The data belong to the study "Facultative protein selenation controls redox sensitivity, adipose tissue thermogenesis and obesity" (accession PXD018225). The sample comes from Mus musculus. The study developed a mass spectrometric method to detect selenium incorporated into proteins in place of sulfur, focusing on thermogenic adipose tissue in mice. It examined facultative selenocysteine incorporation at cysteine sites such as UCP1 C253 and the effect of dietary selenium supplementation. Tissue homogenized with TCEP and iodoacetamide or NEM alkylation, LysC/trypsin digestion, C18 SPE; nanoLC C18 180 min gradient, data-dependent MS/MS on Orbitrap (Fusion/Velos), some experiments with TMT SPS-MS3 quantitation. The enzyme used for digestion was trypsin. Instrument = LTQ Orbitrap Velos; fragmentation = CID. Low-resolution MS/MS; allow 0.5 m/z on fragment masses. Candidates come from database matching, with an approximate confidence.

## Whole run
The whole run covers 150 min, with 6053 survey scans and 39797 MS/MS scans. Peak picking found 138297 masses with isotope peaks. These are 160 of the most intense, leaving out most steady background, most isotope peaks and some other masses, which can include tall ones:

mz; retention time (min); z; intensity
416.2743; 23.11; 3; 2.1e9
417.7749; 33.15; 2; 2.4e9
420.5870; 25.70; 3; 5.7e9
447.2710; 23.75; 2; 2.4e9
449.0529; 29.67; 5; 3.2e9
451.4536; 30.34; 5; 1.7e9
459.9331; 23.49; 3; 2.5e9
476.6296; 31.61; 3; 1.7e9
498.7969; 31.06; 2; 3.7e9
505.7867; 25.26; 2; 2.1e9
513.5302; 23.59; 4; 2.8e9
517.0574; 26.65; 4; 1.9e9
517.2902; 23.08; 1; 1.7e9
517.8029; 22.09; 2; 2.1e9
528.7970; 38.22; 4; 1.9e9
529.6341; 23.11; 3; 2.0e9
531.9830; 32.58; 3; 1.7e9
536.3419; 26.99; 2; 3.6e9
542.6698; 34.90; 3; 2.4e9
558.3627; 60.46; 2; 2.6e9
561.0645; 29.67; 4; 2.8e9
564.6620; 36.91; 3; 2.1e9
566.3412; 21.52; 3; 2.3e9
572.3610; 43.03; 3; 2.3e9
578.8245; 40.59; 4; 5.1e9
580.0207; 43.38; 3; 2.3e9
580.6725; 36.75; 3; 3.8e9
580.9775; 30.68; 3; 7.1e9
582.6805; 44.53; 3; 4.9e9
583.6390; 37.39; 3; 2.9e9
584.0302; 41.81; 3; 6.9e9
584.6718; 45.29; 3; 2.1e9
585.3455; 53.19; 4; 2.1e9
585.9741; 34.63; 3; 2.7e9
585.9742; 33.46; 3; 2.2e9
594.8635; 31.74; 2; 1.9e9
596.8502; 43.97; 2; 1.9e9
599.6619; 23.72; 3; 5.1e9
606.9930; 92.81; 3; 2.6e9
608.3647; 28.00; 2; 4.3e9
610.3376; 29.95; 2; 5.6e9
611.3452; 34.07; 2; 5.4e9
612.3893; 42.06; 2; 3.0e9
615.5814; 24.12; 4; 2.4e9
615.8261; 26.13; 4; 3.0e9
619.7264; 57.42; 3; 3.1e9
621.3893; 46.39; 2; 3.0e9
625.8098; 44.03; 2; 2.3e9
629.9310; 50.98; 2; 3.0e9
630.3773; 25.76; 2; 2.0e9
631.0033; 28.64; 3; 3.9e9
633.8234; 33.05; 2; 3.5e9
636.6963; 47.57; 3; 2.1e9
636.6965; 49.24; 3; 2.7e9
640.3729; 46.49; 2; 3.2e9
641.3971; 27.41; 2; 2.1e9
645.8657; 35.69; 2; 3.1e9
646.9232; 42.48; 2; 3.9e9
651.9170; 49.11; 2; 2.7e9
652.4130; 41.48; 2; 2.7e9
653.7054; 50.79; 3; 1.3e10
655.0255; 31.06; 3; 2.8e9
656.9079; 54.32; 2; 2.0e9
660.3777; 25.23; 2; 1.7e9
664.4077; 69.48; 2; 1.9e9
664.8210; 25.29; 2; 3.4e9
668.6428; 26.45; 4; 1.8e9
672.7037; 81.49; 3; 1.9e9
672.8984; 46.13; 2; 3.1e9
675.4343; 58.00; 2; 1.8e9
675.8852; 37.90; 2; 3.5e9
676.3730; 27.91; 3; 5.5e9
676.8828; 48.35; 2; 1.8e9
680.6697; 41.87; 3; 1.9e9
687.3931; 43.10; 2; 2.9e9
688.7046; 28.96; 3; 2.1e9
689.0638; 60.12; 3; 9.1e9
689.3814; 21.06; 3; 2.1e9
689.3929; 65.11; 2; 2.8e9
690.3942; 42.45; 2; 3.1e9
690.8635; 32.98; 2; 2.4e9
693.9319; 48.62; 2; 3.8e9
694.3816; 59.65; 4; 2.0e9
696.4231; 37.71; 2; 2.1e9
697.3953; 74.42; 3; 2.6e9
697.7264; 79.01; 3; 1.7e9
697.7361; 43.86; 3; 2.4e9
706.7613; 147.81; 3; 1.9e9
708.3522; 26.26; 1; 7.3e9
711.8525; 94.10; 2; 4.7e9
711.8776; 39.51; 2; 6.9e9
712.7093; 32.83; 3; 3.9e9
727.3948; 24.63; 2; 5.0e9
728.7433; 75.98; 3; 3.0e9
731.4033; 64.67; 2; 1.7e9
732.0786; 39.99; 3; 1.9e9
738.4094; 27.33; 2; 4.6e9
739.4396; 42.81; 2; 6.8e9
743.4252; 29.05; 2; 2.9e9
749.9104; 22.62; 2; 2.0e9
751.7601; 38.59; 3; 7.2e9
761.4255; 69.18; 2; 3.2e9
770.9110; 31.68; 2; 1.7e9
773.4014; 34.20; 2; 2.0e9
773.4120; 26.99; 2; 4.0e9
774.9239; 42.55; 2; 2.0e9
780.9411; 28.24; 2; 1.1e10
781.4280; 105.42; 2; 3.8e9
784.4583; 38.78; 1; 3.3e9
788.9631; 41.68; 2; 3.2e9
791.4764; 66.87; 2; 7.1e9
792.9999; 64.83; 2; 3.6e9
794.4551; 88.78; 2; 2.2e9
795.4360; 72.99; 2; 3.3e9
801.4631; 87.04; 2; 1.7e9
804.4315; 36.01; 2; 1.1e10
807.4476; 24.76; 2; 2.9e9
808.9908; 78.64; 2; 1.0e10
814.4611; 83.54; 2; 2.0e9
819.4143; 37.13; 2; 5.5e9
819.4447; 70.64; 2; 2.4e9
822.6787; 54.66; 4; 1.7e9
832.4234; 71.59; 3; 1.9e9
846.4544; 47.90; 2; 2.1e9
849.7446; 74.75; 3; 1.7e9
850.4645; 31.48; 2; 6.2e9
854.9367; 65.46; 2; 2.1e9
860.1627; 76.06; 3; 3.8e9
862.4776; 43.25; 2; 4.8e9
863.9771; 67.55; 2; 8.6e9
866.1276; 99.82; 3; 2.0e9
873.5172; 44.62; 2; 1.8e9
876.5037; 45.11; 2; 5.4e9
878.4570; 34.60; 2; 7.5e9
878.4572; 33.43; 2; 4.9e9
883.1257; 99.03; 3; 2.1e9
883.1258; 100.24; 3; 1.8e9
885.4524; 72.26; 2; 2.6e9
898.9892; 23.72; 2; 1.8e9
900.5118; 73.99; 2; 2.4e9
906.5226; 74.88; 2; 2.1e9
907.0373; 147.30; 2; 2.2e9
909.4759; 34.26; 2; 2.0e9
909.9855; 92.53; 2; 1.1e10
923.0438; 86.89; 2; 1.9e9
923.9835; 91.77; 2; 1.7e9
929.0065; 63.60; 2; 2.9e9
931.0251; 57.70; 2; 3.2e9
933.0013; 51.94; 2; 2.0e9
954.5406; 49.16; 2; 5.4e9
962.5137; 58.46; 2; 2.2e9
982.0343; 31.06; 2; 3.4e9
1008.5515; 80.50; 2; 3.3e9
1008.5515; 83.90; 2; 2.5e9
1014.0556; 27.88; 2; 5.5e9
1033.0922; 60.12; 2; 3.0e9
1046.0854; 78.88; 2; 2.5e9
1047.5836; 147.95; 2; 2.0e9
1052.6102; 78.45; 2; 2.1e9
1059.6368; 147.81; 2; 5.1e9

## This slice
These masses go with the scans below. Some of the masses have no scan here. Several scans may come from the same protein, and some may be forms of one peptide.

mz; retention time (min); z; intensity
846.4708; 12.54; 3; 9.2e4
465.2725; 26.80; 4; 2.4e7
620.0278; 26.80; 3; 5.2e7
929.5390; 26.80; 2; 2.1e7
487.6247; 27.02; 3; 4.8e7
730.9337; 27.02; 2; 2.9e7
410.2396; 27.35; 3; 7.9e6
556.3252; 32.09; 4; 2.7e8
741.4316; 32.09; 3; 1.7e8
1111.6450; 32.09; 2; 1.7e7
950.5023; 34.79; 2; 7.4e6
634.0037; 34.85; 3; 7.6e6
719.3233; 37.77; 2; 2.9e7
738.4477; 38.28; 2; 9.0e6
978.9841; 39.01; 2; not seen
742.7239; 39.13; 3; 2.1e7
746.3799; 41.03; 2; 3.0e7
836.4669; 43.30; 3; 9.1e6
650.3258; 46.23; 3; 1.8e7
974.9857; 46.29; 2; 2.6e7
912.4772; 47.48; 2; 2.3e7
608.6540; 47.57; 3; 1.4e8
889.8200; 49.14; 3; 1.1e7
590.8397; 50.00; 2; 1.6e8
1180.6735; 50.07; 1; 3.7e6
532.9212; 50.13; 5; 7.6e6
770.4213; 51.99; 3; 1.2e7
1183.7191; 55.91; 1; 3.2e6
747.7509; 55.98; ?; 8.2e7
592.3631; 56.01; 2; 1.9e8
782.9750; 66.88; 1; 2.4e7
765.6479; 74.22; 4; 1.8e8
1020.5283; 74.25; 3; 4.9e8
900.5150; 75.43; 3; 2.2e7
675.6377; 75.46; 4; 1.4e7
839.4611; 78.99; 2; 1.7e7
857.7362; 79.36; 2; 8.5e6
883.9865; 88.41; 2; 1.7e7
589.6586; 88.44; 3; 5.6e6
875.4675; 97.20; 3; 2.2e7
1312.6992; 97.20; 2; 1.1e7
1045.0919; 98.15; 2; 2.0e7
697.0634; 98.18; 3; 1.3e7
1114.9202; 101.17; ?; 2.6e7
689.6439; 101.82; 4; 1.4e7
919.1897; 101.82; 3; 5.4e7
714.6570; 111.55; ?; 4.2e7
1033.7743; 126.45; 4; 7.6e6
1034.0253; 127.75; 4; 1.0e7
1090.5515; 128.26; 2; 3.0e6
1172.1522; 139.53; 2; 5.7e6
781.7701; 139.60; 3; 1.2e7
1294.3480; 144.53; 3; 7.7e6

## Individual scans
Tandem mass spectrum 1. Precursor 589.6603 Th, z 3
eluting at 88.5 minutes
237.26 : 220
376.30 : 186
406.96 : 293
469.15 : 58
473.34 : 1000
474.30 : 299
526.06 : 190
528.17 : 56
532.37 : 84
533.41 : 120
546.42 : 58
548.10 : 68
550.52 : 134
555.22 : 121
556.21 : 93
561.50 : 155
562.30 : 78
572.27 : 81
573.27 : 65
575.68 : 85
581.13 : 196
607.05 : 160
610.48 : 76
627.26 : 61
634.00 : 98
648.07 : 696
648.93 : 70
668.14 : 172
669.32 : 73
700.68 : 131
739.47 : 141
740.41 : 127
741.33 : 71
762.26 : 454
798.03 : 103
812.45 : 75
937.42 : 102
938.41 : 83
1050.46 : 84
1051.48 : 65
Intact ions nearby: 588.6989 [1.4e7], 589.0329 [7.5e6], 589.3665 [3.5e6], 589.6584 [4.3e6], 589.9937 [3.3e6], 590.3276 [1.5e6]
Proposed sequence: (ac)-MAPNVLASEPEIPK(tmt), 99%
What each peak is:
y2 473.34
b12 2+ 648.07
y12 2+ 762.26
y2 isotope 474.30
y5 2+ 406.96
y2 2+ 237.26
y1 376.30
b6 668.14
y9 2+ 607.05
b7 739.47
y8 2+ 550.52
b5 555.22
b9-H2O 937.42
y5 812.45
b6 isotope 669.32
b9-H2O 2+ 469.15

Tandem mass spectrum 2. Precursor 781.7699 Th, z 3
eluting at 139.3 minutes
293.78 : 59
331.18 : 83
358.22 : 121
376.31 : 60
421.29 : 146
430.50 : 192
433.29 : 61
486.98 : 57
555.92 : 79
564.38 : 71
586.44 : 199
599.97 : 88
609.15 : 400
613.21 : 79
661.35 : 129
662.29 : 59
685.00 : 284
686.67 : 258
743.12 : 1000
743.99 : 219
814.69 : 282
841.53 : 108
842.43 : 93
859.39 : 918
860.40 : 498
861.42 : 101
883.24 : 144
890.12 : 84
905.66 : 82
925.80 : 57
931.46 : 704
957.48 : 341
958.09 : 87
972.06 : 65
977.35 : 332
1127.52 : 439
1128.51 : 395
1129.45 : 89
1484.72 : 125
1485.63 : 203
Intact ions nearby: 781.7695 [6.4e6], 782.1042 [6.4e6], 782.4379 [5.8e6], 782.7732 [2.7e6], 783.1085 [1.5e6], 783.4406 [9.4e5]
Proposed sequence: (tmt)-LVEQC(nem)SLPFLPTPMGK(tmt), 90%
What each peak is:
b10 2+ 743.12
y6 859.39
y6 isotope 860.40
b7 1127.52
y9 2+ 609.15
b7 isotope 1128.51
b9 2+ 686.67
y6 2+ 430.50
y4 661.35
b10 1484.72
y1-H2O 358.22
y9-H2O 2+ 599.97
y4 2+ 331.18
b8 2+ 613.21
y3 564.38
y2 433.29
y1 376.31
y4 isotope 662.29
y7 2+ 486.98

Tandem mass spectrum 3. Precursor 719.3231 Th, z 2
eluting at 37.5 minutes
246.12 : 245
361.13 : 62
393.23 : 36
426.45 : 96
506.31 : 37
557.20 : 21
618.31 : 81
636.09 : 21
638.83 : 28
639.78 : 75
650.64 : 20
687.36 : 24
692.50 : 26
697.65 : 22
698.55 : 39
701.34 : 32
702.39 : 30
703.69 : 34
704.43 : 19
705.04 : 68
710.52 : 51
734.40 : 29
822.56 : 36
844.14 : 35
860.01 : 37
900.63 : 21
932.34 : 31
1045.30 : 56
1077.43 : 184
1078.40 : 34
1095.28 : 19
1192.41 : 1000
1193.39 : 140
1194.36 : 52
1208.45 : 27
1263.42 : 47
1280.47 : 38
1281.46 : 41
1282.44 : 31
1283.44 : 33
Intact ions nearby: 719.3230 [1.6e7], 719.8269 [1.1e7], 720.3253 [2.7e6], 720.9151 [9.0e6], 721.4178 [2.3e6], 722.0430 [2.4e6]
Proposed sequence: (tmt)-YLC(nem)C(nem)DDAR, 99%
What each peak is:
b6 1192.41
y2 246.12
b5 1077.43
b6 isotope 1193.39
y3 361.13
y7 1045.30
b7 1263.42
b2 506.31
b1 393.23
b5 isotope 1078.40
y6 932.34
b3 734.40

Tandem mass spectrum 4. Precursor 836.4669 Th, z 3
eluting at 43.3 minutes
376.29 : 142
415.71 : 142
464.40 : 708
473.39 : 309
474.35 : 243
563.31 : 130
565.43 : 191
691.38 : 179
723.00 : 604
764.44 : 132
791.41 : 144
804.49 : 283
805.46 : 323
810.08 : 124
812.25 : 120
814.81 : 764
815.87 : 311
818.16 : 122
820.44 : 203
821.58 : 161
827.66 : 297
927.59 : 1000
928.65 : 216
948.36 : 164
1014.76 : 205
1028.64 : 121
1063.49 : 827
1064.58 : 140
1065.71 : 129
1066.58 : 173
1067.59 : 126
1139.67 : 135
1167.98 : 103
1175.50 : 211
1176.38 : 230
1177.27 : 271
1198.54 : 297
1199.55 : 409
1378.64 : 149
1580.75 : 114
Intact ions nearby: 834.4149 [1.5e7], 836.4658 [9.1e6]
Proposed sequence: (tmt)-FSVQEQDWETTPPK(tmt)K(tmt), 99%
What each peak is:
y4 927.59
b7 1063.49
b2 or y4 2+ 464.40
y8 2+ 723.00
y4 isotope 928.65
b5 820.44
y6 2+ 565.43
b4 691.38
b6 948.36
b9 1378.64
y1 376.29
y3 2+ 415.71
b7 isotope 1064.58
b3 563.31
y5 1028.64
b11 1580.75

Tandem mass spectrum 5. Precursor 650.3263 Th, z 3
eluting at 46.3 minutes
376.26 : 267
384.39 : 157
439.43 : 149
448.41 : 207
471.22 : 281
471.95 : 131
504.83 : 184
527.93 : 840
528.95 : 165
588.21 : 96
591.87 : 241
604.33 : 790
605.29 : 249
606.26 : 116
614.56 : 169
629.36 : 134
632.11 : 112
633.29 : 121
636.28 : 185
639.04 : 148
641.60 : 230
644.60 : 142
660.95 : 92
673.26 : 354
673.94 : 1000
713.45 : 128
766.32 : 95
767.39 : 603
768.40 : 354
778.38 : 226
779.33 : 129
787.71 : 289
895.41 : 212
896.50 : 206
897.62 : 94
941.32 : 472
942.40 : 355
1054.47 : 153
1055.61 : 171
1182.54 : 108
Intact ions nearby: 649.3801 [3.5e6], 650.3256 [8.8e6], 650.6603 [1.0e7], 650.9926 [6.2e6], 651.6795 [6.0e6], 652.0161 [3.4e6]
Proposed sequence: (tmt)-SQDSMYLQYC(nem)K(tmt), 99%
What each peak is:
b7 2+ 527.93
y2 604.33
y3 767.39
b6 941.32
b6 isotope 942.40
y3 isotope 768.40
b9 2+ 673.26
b6 2+ 471.22
y1 376.26
y2 isotope 605.29
b8 2+ 591.87
b5 778.38
y4 895.41
y4 2+ 448.41
y5 2+ 504.83
y3 2+ 384.39
b7 1054.47
precursor-H2O 3+ 644.60
b4-H2O 629.36
b5 isotope 779.33
b8 1182.54

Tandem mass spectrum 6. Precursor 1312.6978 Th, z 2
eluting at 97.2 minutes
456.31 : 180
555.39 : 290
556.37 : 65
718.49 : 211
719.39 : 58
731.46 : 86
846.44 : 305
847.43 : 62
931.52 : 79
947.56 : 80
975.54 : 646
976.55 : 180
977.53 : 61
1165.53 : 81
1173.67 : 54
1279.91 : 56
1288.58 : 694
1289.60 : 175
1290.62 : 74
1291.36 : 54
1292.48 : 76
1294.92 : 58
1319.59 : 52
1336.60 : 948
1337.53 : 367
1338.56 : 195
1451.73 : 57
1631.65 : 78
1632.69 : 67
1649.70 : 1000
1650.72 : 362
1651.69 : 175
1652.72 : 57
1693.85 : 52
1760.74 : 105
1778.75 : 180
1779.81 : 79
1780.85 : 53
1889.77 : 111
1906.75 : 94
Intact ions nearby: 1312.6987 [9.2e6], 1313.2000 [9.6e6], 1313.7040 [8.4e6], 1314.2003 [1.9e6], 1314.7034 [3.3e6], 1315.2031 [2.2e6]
Proposed sequence: (tmt)-LIVYQEPTDGNSFSLSQEVLR, 99%
What each peak is:
y15 1649.70
y12 1336.60
b9 1288.58
b6 975.54
y12 isotope 1337.53
y15 isotope 1650.72
b5 846.44
b3 555.39
b4 718.49
b6 isotope 976.55
y16 1778.75
b2 456.31
b9 isotope 1289.60
y17-NH3 1889.77
y16-H2O 1760.74
y17 1906.75
y6 731.46
y10 1165.53
a6 947.56
y8 931.52
y16 isotope 1779.81
y15-H2O 1631.65
b3 isotope 556.37
b5 isotope 847.43
b4 isotope 719.39
y13 1451.73
b8 1173.67
b14 1780.85
y12-NH3 1319.59
b13 1693.85

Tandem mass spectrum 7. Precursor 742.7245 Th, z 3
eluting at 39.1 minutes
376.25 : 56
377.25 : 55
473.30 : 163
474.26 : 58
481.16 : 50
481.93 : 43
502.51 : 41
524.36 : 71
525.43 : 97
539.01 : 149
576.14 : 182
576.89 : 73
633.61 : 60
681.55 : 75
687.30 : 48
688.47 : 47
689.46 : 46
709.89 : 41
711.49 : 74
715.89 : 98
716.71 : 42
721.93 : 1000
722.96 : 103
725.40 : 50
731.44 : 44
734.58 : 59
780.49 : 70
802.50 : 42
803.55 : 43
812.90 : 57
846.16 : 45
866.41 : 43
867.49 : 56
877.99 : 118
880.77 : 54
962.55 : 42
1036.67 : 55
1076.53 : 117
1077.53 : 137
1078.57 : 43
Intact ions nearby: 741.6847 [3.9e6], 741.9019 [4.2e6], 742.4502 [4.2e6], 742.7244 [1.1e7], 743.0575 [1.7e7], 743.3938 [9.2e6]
Proposed sequence: (tmt)-RVFITDDFHDMM(ox)PK(tmt), 50%; alternatively (tmt)-RVFITDDFHDM(ox)MPK(tmt), 50%
What each peak is, assuming the first:
y7 2+ 576.14
y2 473.30
b7 2+ 539.01
b7 1076.53
y2 isotope 474.26
y5 866.41

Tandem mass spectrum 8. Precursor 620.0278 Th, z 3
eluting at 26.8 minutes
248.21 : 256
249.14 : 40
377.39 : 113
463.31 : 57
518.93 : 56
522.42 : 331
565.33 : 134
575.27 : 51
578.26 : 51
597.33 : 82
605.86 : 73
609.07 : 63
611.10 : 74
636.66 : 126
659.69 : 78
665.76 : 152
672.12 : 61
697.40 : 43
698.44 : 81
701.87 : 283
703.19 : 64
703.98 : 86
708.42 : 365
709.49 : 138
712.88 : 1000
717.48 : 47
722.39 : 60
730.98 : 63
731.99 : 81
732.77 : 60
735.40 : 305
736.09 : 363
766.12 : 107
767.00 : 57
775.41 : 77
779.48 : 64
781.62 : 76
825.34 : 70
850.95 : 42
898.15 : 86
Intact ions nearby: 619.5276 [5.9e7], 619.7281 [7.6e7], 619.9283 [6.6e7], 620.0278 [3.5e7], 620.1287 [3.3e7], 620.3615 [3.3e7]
Proposed sequence: (tmt)-HRLEAISIMDSK(tmt), 90%
What each peak is:
b3 636.66
b10 2+ 698.44
y2 463.31
b7 2+ 518.93
b8 2+ 575.27
y3 578.26

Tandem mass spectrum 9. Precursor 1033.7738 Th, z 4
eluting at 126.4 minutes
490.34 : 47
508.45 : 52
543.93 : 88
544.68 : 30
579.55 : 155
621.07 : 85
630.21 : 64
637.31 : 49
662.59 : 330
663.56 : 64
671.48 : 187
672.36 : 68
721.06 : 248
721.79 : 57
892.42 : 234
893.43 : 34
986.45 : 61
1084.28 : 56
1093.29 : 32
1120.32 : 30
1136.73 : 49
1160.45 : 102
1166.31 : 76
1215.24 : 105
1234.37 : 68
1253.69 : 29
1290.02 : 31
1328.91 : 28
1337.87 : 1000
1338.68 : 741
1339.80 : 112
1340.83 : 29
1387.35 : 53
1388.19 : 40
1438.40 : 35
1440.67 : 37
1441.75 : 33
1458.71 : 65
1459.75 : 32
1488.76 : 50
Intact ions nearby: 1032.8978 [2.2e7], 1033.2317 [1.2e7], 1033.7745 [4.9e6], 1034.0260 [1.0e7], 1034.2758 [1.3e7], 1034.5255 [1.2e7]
Proposed sequence: (tmt)-MLHFQEAATTVPPMC(nem)LLPNSHYEQVMTAFGGK(tmt), 90%
What each peak is:
y21 2+ 1337.87
b11-H2O 2+ 721.06
b14 2+ or y21 3+ 892.42
b10-H2O 2+ 671.48
b8 2+ 579.55
b29 3+ 1215.24
b7 2+ 543.93
b9-H2O 2+ 621.07
b11 1458.71
y22 2+ 1387.35
b6 2+ 508.45
y4 637.31
y3 490.34
b11-H2O 1440.67

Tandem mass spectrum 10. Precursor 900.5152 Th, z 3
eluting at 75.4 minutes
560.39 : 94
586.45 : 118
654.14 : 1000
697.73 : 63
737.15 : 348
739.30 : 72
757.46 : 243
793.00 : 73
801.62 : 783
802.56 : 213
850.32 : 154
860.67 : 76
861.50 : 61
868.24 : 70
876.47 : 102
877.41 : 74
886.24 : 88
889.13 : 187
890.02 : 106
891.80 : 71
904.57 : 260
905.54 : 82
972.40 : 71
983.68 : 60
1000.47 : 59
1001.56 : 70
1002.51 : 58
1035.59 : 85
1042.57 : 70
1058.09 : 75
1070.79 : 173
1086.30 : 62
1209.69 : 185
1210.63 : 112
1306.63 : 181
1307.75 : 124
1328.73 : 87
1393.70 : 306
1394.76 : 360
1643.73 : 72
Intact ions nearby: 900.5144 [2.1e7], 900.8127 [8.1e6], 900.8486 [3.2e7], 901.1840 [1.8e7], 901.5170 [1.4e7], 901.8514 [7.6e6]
Proposed sequence: (tmt)-QIASQFPPPPTPPPVDSQPLK(tmt), 90%
What each peak is:
y10 2+ 654.14
y5 or y13 2+ 801.62
b12-H2O 2+ 737.15
b11 1393.70
b6 904.57
b5 757.46
y9 1209.69
y10 1306.63
y18-H2O 2+ 1070.79
y14 2+ 850.32
y10 isotope 1307.75
y3 586.45
y9 isotope 1210.63
a6 876.47
b6 isotope 905.54
y16 2+ 972.40
b7 1001.56
b7-H2O 983.68

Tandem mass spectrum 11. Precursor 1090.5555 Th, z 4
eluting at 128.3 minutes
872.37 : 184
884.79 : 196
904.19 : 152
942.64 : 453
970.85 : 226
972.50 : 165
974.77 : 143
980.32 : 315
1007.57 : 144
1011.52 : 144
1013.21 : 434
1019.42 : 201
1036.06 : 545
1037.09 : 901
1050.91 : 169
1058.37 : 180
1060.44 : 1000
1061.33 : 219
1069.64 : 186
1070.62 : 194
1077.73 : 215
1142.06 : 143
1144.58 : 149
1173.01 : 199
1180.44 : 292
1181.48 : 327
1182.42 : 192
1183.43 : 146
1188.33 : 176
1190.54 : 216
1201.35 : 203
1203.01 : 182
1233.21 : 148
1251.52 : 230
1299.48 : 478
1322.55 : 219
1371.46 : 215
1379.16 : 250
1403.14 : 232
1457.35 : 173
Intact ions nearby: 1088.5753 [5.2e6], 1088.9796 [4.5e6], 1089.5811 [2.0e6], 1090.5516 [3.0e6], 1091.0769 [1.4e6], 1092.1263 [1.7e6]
Proposed sequence: (tmt)-LVSEMTQHYENSLPEDLTVHVGDIVAAPLSTNGSWYR selected as M+1, 60%; alternatively anything else, 40%
What each peak is:
b27 3+ 1060.44
y24 2+ 1299.48
y10 1180.44
y11 1251.52
y12 1322.55

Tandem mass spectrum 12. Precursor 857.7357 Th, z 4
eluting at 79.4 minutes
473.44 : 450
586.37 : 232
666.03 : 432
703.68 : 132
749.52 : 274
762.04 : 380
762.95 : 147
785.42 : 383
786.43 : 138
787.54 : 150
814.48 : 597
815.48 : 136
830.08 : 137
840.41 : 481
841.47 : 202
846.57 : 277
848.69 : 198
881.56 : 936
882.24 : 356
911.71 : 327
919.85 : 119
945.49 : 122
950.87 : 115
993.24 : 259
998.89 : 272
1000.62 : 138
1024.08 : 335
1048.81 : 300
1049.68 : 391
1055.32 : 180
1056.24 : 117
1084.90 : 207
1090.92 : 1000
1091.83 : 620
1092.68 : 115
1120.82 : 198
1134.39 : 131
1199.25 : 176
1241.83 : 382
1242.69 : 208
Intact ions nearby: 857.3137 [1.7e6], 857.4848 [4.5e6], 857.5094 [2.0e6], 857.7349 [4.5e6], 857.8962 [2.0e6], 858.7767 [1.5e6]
Proposed sequence: (tmt)-QALQDTSK(tmt)PC(nem)LLNIMIEPQSTRK(tmt) selected as M+1, 98%
What each peak is:
y18 3+ 881.56
y6 2+ 473.44
b8 2+ 666.03
b5 785.42
b17 2+ 1241.83
y22 3+ 1024.08
y15 2+ 1048.81
b13 2+ 998.89
y5 848.69
b15 2+ 1120.82
b14 2+ 1055.32
y14 2+ or y21 3+ 1000.62
b5 isotope 786.43
y12 2+ 830.08
y6 945.49
y19 3+ 919.85

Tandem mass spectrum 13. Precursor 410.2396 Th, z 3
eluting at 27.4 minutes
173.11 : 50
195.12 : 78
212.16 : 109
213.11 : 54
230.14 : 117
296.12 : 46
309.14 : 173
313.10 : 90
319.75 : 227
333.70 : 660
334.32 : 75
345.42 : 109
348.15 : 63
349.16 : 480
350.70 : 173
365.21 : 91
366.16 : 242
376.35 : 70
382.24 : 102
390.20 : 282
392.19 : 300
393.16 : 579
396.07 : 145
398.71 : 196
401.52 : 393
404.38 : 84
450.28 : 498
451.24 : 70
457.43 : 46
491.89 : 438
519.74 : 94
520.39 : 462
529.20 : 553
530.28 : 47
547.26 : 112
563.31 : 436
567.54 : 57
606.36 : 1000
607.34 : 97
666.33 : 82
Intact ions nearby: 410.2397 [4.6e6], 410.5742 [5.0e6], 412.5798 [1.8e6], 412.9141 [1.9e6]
Proposed sequence: (tmt)-DALHLGFAR, 99%
What each peak is:
b4 2+ 333.70
y3 393.16
b3 529.20
y4 450.28
y5 563.31
b5 2+ 390.20
y6 2+ 350.70
precursor-H2O 3+ 404.38
b4 666.33
y4 isotope 451.24
b1 2+ 173.11
b3 isotope 530.28

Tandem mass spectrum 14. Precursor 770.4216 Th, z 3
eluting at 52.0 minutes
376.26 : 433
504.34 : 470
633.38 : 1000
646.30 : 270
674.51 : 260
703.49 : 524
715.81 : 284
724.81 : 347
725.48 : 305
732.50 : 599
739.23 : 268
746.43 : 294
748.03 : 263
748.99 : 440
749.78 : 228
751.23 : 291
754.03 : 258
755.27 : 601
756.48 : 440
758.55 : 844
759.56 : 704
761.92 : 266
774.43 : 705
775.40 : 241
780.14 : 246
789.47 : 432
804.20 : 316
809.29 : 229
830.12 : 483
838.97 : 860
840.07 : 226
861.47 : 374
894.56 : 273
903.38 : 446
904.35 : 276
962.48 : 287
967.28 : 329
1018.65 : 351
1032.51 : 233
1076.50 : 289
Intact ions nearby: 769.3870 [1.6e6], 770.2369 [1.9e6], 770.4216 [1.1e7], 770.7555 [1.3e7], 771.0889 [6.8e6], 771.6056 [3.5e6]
Proposed sequence: (tmt)-VSSLSAPFSQNTEVEQK(tmt), 99%
What each peak is:
y3 633.38
b14 2+ 838.97
b6 774.43
y4 732.50
b5 703.49
b14-H2O 2+ 830.12
y2 504.34
b15 2+ 903.38
y1 376.26
b13 2+ 789.47
y5 861.47
b8 1018.65
b12 2+ 724.81
y12 2+ 804.20
a6 746.43
y7 1076.50
y6 962.48
b12-H2O 2+ 715.81
b15-H2O 2+ 894.56
y9 2+ 646.30
b11 2+ 674.51
b6 isotope 775.40

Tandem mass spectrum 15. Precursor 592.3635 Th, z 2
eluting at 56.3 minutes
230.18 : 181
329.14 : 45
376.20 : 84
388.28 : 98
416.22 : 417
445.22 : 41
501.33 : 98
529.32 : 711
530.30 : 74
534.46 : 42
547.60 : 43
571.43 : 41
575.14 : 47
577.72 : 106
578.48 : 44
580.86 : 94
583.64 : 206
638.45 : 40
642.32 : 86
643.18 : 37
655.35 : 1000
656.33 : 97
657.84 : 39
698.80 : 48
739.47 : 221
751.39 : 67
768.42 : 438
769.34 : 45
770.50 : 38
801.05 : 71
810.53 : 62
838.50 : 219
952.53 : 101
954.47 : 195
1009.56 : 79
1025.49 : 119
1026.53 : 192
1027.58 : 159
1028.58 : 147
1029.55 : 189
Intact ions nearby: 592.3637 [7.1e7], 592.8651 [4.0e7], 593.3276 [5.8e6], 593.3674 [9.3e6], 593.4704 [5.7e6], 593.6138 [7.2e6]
Proposed sequence: (tmt)-WIPLVNGR, 99%
What each peak is:
y6 655.35
b2 529.32
y7 768.42
b1 416.22
b4 739.47
b5 838.50
precursor-H2O 2+ 583.64
b6 952.53
a1 388.28
a2 501.33
y6 isotope 656.33
b7 1009.56
b2 isotope 530.30
y7-NH3 751.39
a5 810.53
y7 isotope 769.34
y3-NH3 329.14
y4 445.22
y6-NH3 638.45

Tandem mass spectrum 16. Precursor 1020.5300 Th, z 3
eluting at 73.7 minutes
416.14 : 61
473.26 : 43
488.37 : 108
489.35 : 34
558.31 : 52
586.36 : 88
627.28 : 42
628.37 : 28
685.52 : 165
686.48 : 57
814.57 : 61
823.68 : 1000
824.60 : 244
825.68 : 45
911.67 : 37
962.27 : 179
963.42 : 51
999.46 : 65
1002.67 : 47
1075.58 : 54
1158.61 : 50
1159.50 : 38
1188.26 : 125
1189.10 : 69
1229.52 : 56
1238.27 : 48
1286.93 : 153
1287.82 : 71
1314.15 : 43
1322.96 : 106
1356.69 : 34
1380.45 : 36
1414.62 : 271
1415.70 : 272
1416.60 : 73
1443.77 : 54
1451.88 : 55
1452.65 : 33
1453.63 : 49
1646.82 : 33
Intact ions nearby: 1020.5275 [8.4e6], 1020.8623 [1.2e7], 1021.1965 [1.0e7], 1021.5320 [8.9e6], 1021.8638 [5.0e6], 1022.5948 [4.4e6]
Proposed sequence: (tmt)-ADGIVPETWTDGPK(tmt)DTSVEDALER, 90%
What each peak is:
y13 2+ 823.68
b11 isotope 1415.70
b11 1414.62
b5 685.52
b20 2+ 1286.93
y19 2+ 1188.26
y4 488.37
y22 2+ 1322.96
b4 586.36
b5 isotope 686.48
b3 473.26
b7 911.67
y23 2+ 1380.45
y4 isotope 489.35

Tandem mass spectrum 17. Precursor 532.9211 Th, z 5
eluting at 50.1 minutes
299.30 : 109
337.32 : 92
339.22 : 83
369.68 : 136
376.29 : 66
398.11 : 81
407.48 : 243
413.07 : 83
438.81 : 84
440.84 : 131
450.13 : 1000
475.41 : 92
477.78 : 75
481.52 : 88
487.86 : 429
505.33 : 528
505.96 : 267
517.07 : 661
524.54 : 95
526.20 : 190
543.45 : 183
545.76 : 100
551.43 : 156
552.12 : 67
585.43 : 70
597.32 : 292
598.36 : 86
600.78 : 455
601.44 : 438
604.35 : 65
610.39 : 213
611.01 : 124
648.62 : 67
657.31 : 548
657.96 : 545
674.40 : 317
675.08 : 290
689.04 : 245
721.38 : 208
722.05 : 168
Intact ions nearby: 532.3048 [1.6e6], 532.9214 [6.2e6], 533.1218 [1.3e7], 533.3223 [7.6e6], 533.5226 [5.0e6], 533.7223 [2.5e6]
Proposed sequence: (tmt)-HK(tmt)WVPLQIDMK(tmt)PEVPR, 99%
What each peak is:
y9 2+ 657.31
b4 2+ 505.33
y8 2+ 600.78
b8 3+ 487.86
b7 2+ 674.40
y5 597.32
b6 2+ 610.39
y10 2+ or b12 3+ 721.38
y7 2+ 543.45
y5 2+ 299.30
y5 isotope 598.36
y9 3+ 438.81
a1 339.22
y6 2+ 477.78

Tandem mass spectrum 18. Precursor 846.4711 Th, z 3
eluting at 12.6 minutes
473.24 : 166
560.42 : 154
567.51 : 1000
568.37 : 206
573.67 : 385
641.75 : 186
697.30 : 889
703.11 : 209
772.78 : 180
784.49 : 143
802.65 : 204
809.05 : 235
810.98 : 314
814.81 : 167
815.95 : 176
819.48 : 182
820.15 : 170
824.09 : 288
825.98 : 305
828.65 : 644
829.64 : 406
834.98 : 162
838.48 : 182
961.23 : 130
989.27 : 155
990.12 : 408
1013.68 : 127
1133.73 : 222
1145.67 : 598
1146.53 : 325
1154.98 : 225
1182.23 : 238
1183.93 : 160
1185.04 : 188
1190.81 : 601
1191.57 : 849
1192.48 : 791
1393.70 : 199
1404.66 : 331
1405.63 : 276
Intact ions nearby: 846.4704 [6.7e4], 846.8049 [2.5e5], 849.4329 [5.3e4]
Proposed sequence: (tmt)-EQEK(tmt)GDGSDSK(tmt)ESPK(tmt), 90%
What each peak is:
y6 2+ 567.51
y9 2+ 697.30
b6 1145.67
b6 2+ 573.67
b9 1404.66
b6 isotope 1146.53
b9 isotope 1405.63
y6 1133.73
b9 2+ 703.11
y12 3+ 641.75
y2 473.24
y3 560.42
b5-NH3 1013.68

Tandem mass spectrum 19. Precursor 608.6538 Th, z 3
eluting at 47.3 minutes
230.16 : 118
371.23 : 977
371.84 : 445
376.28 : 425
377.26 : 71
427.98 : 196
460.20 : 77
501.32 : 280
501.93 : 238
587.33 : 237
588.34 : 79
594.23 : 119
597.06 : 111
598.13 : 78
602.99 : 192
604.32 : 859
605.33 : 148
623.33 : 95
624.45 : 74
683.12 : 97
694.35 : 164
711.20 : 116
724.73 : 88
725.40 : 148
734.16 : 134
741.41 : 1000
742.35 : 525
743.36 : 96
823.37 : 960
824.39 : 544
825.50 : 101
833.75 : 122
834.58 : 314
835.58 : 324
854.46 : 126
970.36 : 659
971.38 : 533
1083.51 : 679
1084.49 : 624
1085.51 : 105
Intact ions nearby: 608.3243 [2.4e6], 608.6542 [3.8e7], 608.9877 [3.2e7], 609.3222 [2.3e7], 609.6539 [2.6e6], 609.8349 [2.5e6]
Proposed sequence: (tmt)-TEYAEFLHC(nem)K(tmt), 99%
What each peak is:
y3 741.41
y3 2+ 371.23
b5 823.37
y2 604.32
b7 1083.51
b6 970.36
b5 isotope 824.39
y3 isotope 742.35
y1 376.28
y5 2+ 501.32
y2-NH3 587.33
y4 2+ 427.98
precursor-H2O 3+ 602.99
b4 694.35
y4 854.46
y8 2+ 683.12
b3 623.33
b9 2+ 724.73
y2-NH3 isotope 588.34
b2 460.20
y1 isotope 377.26

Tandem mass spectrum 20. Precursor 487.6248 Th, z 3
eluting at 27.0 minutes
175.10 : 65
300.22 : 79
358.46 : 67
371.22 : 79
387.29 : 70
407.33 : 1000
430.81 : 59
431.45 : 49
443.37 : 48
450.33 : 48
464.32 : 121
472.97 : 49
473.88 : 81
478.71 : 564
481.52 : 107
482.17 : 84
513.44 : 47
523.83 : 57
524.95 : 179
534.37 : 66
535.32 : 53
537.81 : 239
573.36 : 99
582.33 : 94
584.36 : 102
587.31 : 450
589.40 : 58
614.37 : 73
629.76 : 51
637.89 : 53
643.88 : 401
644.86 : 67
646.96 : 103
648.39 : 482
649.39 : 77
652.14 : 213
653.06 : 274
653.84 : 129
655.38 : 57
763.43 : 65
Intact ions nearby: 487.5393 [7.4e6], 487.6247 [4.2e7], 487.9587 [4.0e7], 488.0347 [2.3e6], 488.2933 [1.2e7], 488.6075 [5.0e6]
Proposed sequence: (tmt)-VNRVDNFVLR, 99%
What each peak is:
b5 2+ 407.33
y5 648.39
b8 2+ 587.31
b9 2+ 643.88
b7 2+ 537.81
b6 2+ 464.32
b3-NH3 582.33
b3 2+ 300.22
y5 isotope 649.39
y3 387.29
y4 534.37
y1 175.10
y6 763.43
b2 443.37

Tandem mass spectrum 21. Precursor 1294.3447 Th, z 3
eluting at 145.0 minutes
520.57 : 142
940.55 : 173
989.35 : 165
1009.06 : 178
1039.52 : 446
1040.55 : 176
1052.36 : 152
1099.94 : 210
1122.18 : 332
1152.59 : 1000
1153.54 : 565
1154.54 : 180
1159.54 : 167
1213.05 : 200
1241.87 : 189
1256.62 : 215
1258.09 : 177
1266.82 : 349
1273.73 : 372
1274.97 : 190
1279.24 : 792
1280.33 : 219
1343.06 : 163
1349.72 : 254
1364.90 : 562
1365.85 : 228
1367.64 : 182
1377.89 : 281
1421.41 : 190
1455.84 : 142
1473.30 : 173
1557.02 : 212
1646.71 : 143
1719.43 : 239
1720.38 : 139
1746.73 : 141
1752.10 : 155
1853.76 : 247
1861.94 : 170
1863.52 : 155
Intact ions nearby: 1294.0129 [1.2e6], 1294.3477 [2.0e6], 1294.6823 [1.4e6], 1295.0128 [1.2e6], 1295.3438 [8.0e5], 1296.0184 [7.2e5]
Proposed sequence: no reliable match

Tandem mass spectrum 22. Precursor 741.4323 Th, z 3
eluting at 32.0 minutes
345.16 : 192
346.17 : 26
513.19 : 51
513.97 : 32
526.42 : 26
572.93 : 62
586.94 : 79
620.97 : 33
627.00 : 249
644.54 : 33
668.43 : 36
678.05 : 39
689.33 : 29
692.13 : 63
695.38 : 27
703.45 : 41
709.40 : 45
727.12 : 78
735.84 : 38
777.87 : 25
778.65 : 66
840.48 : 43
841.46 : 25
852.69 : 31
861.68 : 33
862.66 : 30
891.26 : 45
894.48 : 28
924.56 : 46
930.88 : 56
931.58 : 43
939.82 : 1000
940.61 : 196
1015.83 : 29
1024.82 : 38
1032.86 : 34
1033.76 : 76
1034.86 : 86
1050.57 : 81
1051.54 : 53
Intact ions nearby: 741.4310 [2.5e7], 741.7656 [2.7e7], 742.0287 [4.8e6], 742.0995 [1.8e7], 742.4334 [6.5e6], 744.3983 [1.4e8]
Proposed sequence: (tmt)-DPPEK(tmt)FPLHTINTVR, 99%
What each peak is:
y14 2+ 939.82
y14 3+ or b7-NH3 2+ 627.00
b1 345.16
y9 1050.57
b6 2+ 586.94
y9 isotope 1051.54
b12 2+ 924.56
y13 2+ 891.26
y7 840.48
y6 703.45
b4 668.43
y7 isotope 841.46

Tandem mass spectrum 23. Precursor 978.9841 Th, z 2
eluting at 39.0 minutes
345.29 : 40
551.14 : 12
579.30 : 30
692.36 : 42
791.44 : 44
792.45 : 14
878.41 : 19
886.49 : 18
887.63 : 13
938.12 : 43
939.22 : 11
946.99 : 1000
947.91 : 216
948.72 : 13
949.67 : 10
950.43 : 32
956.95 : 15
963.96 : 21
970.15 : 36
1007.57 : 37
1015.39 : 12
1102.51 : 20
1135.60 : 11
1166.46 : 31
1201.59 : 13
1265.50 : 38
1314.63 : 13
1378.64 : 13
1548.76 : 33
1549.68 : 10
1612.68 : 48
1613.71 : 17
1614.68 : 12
Proposed sequence: (tmt)-DSFIVSEGANTM(ox)DIGR, 99%
What each peak is:
b5 791.44
b4 692.36
y12 1265.50
b7 1007.57
precursor-H2O 2+ 970.15
y9 950.43
y11 1166.46
b3 579.30
b5 isotope 792.45
b9 1135.60

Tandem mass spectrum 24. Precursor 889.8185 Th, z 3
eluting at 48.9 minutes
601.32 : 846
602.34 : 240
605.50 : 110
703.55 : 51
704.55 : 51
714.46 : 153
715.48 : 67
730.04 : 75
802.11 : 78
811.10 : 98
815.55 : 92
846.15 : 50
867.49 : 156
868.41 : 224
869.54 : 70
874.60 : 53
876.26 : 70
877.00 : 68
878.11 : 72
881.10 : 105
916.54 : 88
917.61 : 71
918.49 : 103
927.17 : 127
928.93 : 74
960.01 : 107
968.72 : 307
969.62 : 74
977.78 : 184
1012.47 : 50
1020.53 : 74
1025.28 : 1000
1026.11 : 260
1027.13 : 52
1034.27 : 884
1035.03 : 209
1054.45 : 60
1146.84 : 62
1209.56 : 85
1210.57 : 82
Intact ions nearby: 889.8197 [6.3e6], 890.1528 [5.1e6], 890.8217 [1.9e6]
Proposed sequence: (tmt)-HTVWQAEQPVSQMTTLPQK(tmt), 99%
What each peak is:
b16-H2O 2+ 1025.28
b16 2+ 1034.27
y3 601.32
b15-H2O 2+ 968.72
y3 isotope 602.34
b15 2+ 977.78
b13-H2O 2+ 867.49
y4 714.46
b14 2+ 927.17
b8 2+ 605.50
b12 2+ 811.10
y5 815.55
y6 916.54
b8 1209.56
b8 isotope 1210.57
y11 2+ 730.04
y4 isotope 715.48
b18 2+ 1146.84
b10 2+ 703.55

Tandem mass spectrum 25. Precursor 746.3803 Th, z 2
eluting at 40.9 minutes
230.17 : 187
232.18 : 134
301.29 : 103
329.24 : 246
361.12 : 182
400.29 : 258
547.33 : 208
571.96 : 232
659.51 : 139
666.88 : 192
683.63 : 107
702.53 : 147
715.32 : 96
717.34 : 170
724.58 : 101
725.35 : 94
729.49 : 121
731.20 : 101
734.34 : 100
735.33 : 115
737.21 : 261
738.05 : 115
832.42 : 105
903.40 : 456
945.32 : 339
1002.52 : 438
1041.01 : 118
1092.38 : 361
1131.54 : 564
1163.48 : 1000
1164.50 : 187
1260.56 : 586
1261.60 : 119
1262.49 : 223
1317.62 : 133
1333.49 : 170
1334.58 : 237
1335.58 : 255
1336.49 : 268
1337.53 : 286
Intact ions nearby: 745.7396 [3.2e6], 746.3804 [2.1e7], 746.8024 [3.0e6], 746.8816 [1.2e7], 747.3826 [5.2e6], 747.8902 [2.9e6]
Proposed sequence: (tmt)-VAFC(nem)GAVEEGR, 99%
What each peak is:
y10 1163.48
b9 1260.56
b8 1131.54
b6 903.40
b7 1002.52
y9 1092.38
y8 945.32
precursor-H2O 2+ 737.21
b2 400.29
b1 329.24
b3 547.33
y10 isotope 1164.50
y3 361.12
y7 717.34
y2 232.18
b10 1317.62
b9 isotope 1261.60
b5 832.42
a1 301.29

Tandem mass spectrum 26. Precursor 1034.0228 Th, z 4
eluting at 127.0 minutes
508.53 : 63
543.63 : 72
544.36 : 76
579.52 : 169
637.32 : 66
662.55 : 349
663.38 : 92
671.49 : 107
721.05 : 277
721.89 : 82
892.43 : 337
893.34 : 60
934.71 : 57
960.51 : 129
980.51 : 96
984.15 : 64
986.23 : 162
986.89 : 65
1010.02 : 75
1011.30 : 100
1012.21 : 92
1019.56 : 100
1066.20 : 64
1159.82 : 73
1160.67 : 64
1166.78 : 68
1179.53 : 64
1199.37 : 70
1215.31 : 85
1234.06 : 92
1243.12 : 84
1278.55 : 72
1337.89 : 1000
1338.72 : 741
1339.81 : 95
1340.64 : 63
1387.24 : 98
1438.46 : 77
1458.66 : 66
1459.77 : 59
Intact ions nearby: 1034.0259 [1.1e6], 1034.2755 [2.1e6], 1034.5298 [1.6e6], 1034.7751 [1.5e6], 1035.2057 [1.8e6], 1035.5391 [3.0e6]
Proposed sequence: (tmt)-MLHFQEAATTVPPMC(nem)LLPNSHYEQVMTAFGGK(tmt) selected as M+1, 75%; alternatively (tmt)-MLHFQEAATTVPPMC(nem)LLPN(deam)SHYEQVMTAFGGK(tmt), 10%; alternatively anything else, 15%
What each peak is, assuming the first:
y21 2+ 1337.89
b14 2+ or y21 3+ 892.43
b11-H2O 2+ 721.05
b8 2+ 579.52
y22 2+ 1387.24
b30 3+ 1234.06
b29 3+ 1215.31
y10-H2O 1278.55
y4 637.32
b11 1458.66
b6 2+ 508.53

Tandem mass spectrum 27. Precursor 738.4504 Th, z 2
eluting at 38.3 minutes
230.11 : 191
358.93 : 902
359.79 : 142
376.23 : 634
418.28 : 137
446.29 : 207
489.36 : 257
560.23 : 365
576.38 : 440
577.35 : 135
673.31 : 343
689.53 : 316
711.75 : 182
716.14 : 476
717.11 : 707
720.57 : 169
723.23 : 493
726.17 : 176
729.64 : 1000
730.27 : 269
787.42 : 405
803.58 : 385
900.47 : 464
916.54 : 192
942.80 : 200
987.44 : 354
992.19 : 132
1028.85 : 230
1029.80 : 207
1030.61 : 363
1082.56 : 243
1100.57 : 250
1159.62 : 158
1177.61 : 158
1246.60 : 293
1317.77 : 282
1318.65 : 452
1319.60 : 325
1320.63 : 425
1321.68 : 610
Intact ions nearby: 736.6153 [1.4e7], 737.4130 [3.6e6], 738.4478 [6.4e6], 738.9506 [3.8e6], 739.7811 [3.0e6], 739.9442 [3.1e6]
Proposed sequence: (tmt)-SENLNLSIK(tmt), 99%
What each peak is:
precursor-H2O 2+ 729.64
y1 376.23
b6 900.47
y3 576.38
b5 787.42
y5 803.58
b3 560.23
y7 1030.61
b7 987.44
b4 673.31
y4 689.53
y2 489.36
b8 1100.57
b8-H2O 1082.56
b2 446.29
y6 916.54
y8 1159.62
a2 418.28
y3 isotope 577.35

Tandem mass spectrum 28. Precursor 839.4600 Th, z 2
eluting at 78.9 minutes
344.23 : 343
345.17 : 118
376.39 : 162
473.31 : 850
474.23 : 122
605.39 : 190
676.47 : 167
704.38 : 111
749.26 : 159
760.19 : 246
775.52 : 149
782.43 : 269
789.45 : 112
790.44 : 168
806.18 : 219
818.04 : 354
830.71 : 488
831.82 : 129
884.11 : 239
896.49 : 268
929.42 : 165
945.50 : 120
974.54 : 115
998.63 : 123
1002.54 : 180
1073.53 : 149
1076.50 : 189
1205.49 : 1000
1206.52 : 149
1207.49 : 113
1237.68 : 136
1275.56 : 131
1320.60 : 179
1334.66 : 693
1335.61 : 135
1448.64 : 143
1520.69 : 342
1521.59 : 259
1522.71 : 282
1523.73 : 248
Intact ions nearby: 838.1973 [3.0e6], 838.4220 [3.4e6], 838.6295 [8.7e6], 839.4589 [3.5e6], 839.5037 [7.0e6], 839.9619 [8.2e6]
Proposed sequence: (tmt)-NPC(nem)IFFEPK(tmt), 99%
What each peak is:
b7 1205.49
y2 473.31
y8 1334.66
precursor-H2O 2+ 830.71
b1 344.23
b4 782.43
y5 896.49
b6 1076.50
b5 929.42
y1 376.39
y4 749.26
b7 isotope 1206.52
y7 1237.68
y8 isotope 1335.61
y2 isotope 474.23

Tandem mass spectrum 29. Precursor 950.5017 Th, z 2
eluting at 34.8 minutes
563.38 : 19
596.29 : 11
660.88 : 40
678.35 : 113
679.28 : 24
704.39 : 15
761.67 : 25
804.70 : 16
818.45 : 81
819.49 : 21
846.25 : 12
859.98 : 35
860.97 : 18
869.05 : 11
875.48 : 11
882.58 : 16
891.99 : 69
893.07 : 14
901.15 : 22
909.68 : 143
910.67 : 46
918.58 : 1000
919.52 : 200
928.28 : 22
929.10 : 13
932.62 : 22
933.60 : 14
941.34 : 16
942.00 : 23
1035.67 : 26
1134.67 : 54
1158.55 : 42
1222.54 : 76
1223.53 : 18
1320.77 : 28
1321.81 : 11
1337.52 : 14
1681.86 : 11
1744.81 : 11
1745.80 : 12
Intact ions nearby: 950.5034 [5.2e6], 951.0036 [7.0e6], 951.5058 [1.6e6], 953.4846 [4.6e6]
Proposed sequence: (tmt)-SFVDK(tmt)VGESNNM(ox)V, 99%
What each peak is:
b4 678.35
b11 2+ 818.45
y9 1222.54
b12 2+ 891.99
b6 1134.67
b8 1320.77
b5 1035.67
b10 2+ 761.67
b4 isotope 679.28
b3 563.38
y9 isotope 1223.53
b8 isotope 1321.81

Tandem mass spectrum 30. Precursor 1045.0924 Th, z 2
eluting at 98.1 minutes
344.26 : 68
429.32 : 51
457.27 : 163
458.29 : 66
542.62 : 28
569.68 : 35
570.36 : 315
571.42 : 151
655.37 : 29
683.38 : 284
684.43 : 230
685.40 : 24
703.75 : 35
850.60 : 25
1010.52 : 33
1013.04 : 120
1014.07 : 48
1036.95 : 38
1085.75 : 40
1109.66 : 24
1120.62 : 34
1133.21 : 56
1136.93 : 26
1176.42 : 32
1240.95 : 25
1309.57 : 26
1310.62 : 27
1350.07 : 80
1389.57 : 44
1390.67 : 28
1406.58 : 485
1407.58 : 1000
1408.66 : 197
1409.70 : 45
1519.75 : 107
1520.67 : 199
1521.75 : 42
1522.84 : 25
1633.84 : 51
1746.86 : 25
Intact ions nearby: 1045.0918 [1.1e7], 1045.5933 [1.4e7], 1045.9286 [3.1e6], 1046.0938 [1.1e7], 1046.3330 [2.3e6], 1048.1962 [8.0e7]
Proposed sequence: (tmt)-NLIIPPSYLTSINQMR, 90%
What each peak is:
y12 1406.58
b3 570.36
b4 683.38
b2 457.27
b3 isotope 571.42
y13 1519.75
b1 344.26
b2 isotope 458.29
a2 429.32
y12-NH3 1389.57
y12 2+ 703.75
y12-NH3 isotope 1390.67
y11 isotope 1310.62
y11 1309.57
b8-H2O 1109.66

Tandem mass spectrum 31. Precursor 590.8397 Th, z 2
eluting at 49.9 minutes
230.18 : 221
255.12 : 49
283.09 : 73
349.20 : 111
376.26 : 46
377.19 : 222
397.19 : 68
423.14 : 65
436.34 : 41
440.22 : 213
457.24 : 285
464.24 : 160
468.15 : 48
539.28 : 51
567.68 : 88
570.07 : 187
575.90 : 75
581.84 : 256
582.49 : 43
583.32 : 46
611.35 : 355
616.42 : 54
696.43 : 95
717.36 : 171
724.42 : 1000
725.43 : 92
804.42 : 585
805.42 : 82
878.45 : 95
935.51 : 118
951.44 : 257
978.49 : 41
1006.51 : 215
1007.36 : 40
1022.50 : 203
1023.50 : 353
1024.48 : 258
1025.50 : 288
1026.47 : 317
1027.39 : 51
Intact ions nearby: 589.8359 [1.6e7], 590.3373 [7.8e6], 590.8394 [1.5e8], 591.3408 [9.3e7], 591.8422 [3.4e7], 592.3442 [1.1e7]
Proposed sequence: (tmt)-FSFLPGGAR, 99%
What each peak is:
b4 724.42
y8 804.42
b3 611.35
y5 457.24
precursor-H2O 2+ 581.84
b1 377.19
b8 1006.51
y5-NH3 440.22
y7 717.36
b2 464.24
b7 935.51
a1 349.20
a4 696.43
b6 878.45
b4 isotope 725.43
y8 isotope 805.42
a3 583.32
a8 978.49
a2 436.34
b8 isotope 1007.36

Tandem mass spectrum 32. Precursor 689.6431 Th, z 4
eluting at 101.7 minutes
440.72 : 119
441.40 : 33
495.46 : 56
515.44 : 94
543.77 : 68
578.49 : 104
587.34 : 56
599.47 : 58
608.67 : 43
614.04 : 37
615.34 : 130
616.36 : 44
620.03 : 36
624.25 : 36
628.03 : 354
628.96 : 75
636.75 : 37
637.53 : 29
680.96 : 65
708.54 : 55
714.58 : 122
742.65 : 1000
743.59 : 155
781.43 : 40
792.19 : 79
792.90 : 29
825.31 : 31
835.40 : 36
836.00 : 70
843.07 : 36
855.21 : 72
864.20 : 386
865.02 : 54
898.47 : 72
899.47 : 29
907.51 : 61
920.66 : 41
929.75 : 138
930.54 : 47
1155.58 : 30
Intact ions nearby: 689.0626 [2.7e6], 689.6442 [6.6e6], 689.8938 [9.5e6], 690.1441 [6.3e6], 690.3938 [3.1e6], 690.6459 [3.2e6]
Proposed sequence: (tmt)-GQSLPSVMGSVPEGVLEDIK(tmt)VR, 90%
What each peak is:
y11 2+ 742.65
y14 2+ 864.20
b11-H2O 2+ 628.03
y15 2+ 929.75
b4 615.34
y18 3+ 714.58
b8 2+ 515.44
y12 2+ 792.19
b7 898.47
b4 isotope 616.36
y13 2+ 835.40
b10-H2O 1155.58
b7 isotope 899.47

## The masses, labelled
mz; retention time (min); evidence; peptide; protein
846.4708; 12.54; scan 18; (tmt)-EQEK(tmt)GDGSDSK(tmt)ESPK(tmt); Larp1
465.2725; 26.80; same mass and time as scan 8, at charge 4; (tmt)-HRLEAISIMDSK(tmt); Vars1
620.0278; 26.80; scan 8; (tmt)-HRLEAISIMDSK(tmt); Vars1
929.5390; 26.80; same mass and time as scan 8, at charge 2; (tmt)-HRLEAISIMDSK(tmt); Vars1
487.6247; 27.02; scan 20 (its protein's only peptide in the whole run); (tmt)-VNRVDNFVLR; Sidt2 (rests on one peptide)
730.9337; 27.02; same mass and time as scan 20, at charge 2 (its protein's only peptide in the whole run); (tmt)-VNRVDNFVLR; Sidt2 (rests on one peptide)
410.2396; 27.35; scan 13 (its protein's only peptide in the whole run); (tmt)-DALHLGFAR; Zfp36l2 (rests on one peptide)
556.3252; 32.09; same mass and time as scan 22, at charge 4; (tmt)-DPPEK(tmt)FPLHTINTVR; Rhot2
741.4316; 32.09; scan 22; (tmt)-DPPEK(tmt)FPLHTINTVR; Rhot2
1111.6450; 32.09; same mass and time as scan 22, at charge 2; (tmt)-DPPEK(tmt)FPLHTINTVR; Rhot2
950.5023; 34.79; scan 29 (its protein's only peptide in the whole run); (tmt)-SFVDK(tmt)VGESNNM(ox)V; Golt1b (rests on one peptide)
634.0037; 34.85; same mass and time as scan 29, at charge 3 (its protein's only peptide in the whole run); (tmt)-SFVDK(tmt)VGESNNM(ox)V; Golt1b (rests on one peptide)
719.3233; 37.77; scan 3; (tmt)-YLC(nem)C(nem)DDAR; Raph1
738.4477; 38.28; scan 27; (tmt)-SENLNLSIK(tmt); Bltp2
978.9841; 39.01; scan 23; (tmt)-DSFIVSEGANTM(ox)DIGR; Hacl1
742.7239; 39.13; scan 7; (tmt)-RVFITDDFHDMM(ox)PK(tmt) (site uncertain); Hsp90b1
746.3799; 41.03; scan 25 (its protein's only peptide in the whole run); (tmt)-VAFC(nem)GAVEEGR; Aldh16a1 (rests on one peptide)
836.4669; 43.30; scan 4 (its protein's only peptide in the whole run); (tmt)-FSVQEQDWETTPPK(tmt)K(tmt); Emg1 (rests on one peptide)
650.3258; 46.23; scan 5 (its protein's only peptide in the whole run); (tmt)-SQDSMYLQYC(nem)K(tmt); Zdhhc6 (rests on one peptide)
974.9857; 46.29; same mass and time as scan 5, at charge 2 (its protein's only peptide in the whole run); (tmt)-SQDSMYLQYC(nem)K(tmt); Zdhhc6 (rests on one peptide)
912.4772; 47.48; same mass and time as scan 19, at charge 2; (tmt)-TEYAEFLHC(nem)K(tmt); Dnm1 (or a close relative)
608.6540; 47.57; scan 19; (tmt)-TEYAEFLHC(nem)K(tmt); Dnm1 (or a close relative)
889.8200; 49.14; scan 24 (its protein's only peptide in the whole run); (tmt)-HTVWQAEQPVSQMTTLPQK(tmt); Ptgis (rests on one peptide)
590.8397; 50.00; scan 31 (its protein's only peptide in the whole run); (tmt)-FSFLPGGAR; Gfer (rests on one peptide)
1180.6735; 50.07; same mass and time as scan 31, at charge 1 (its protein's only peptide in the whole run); (tmt)-FSFLPGGAR; Gfer (rests on one peptide)
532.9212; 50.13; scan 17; (tmt)-HK(tmt)WVPLQIDMK(tmt)PEVPR; Larp1
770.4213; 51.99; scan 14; (tmt)-VSSLSAPFSQNTEVEQK(tmt); Bltp2
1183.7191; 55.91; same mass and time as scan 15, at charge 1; (tmt)-WIPLVNGR; Rhot2
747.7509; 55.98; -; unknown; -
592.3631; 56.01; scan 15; (tmt)-WIPLVNGR; Rhot2
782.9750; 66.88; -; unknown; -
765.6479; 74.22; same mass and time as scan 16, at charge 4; (tmt)-ADGIVPETWTDGPK(tmt)DTSVEDALER; Mrpl24
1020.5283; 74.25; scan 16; (tmt)-ADGIVPETWTDGPK(tmt)DTSVEDALER; Mrpl24
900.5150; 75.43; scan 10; (tmt)-QIASQFPPPPTPPPVDSQPLK(tmt); Raph1
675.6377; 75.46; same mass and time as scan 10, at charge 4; (tmt)-QIASQFPPPPTPPPVDSQPLK(tmt); Raph1
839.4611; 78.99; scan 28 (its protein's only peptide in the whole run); (tmt)-NPC(nem)IFFEPK(tmt); Bckdhb (rests on one peptide)
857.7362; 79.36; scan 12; (tmt)-QALQDTSK(tmt)PC(nem)LLNIMIEPQSTRK(tmt) selected as M+1; Hacl1
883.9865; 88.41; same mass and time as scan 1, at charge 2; (ac)-MAPNVLASEPEIPK(tmt); Ak2
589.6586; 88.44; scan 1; (ac)-MAPNVLASEPEIPK(tmt); Ak2
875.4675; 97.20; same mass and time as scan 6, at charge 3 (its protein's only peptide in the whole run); (tmt)-LIVYQEPTDGNSFSLSQEVLR; Sting1 (rests on one peptide)
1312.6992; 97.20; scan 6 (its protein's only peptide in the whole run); (tmt)-LIVYQEPTDGNSFSLSQEVLR; Sting1 (rests on one peptide)
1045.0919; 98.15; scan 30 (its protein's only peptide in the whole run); (tmt)-NLIIPPSYLTSINQMR; Dgke (rests on one peptide)
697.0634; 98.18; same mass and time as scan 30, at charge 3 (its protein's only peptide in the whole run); (tmt)-NLIIPPSYLTSINQMR; Dgke (rests on one peptide)
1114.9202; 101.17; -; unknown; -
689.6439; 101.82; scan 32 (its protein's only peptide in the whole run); (tmt)-GQSLPSVMGSVPEGVLEDIK(tmt)VR; Actr10 (rests on one peptide)
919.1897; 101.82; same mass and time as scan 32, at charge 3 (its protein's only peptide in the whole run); (tmt)-GQSLPSVMGSVPEGVLEDIK(tmt)VR; Actr10 (rests on one peptide)
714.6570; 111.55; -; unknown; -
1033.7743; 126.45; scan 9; (tmt)-MLHFQEAATTVPPMC(nem)LLPNSHYEQVMTAFGGK(tmt); Hacl1
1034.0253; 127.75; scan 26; (tmt)-MLHFQEAATTVPPMC(nem)LLPNSHYEQVMTAFGGK(tmt) selected as M+1 (uncertain); Hacl1
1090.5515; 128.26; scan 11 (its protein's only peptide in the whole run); (tmt)-LVSEMTQHYENSLPEDLTVHVGDIVAAPLSTNGSWYR selected as M+1 (uncertain); Tdrkh, if the peptide is right (rests on one peptide)
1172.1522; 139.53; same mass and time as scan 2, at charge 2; (tmt)-LVEQC(nem)SLPFLPTPMGK(tmt); Hacl1
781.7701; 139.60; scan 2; (tmt)-LVEQC(nem)SLPFLPTPMGK(tmt); Hacl1
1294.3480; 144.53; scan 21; unknown; -

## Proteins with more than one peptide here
- Scans 2, 9, 12, 23 and 26: 4 peptides of 2-hydroxyacyl-CoA lyase 1 (Hacl1, Q9QXE0). These scans cover residues 239-254, 394-409, 500-531 and 547-569 of its 581 residues.
- Scans 3 and 10: 2 peptides of Ras association (RalGDS/AF-6) and pleckstrin homology domains 1 (Raph1, F2Z3U3). These scans cover residues 485-492 and 869-889 of its 1266 residues.
- Scans 14 and 27: 2 peptides of Bridge-like lipid transfer protein family member 2 (Bltp2, Q5SYL3). These scans cover residues 102-118 and 1252-1260 of its 2234 residues.
- Scans 15 and 22: 2 peptides of Mitochondrial Rho GTPase 2 (Rhot2, Q8JZN7). These scans cover residues 97-104 and 447-461 of its 620 residues.
- Scans 17 and 18: 2 peptides of La-related protein 1 (Larp1, Q6ZQ58). These scans cover residues 181-195 and 223-238 of its 1072 residues.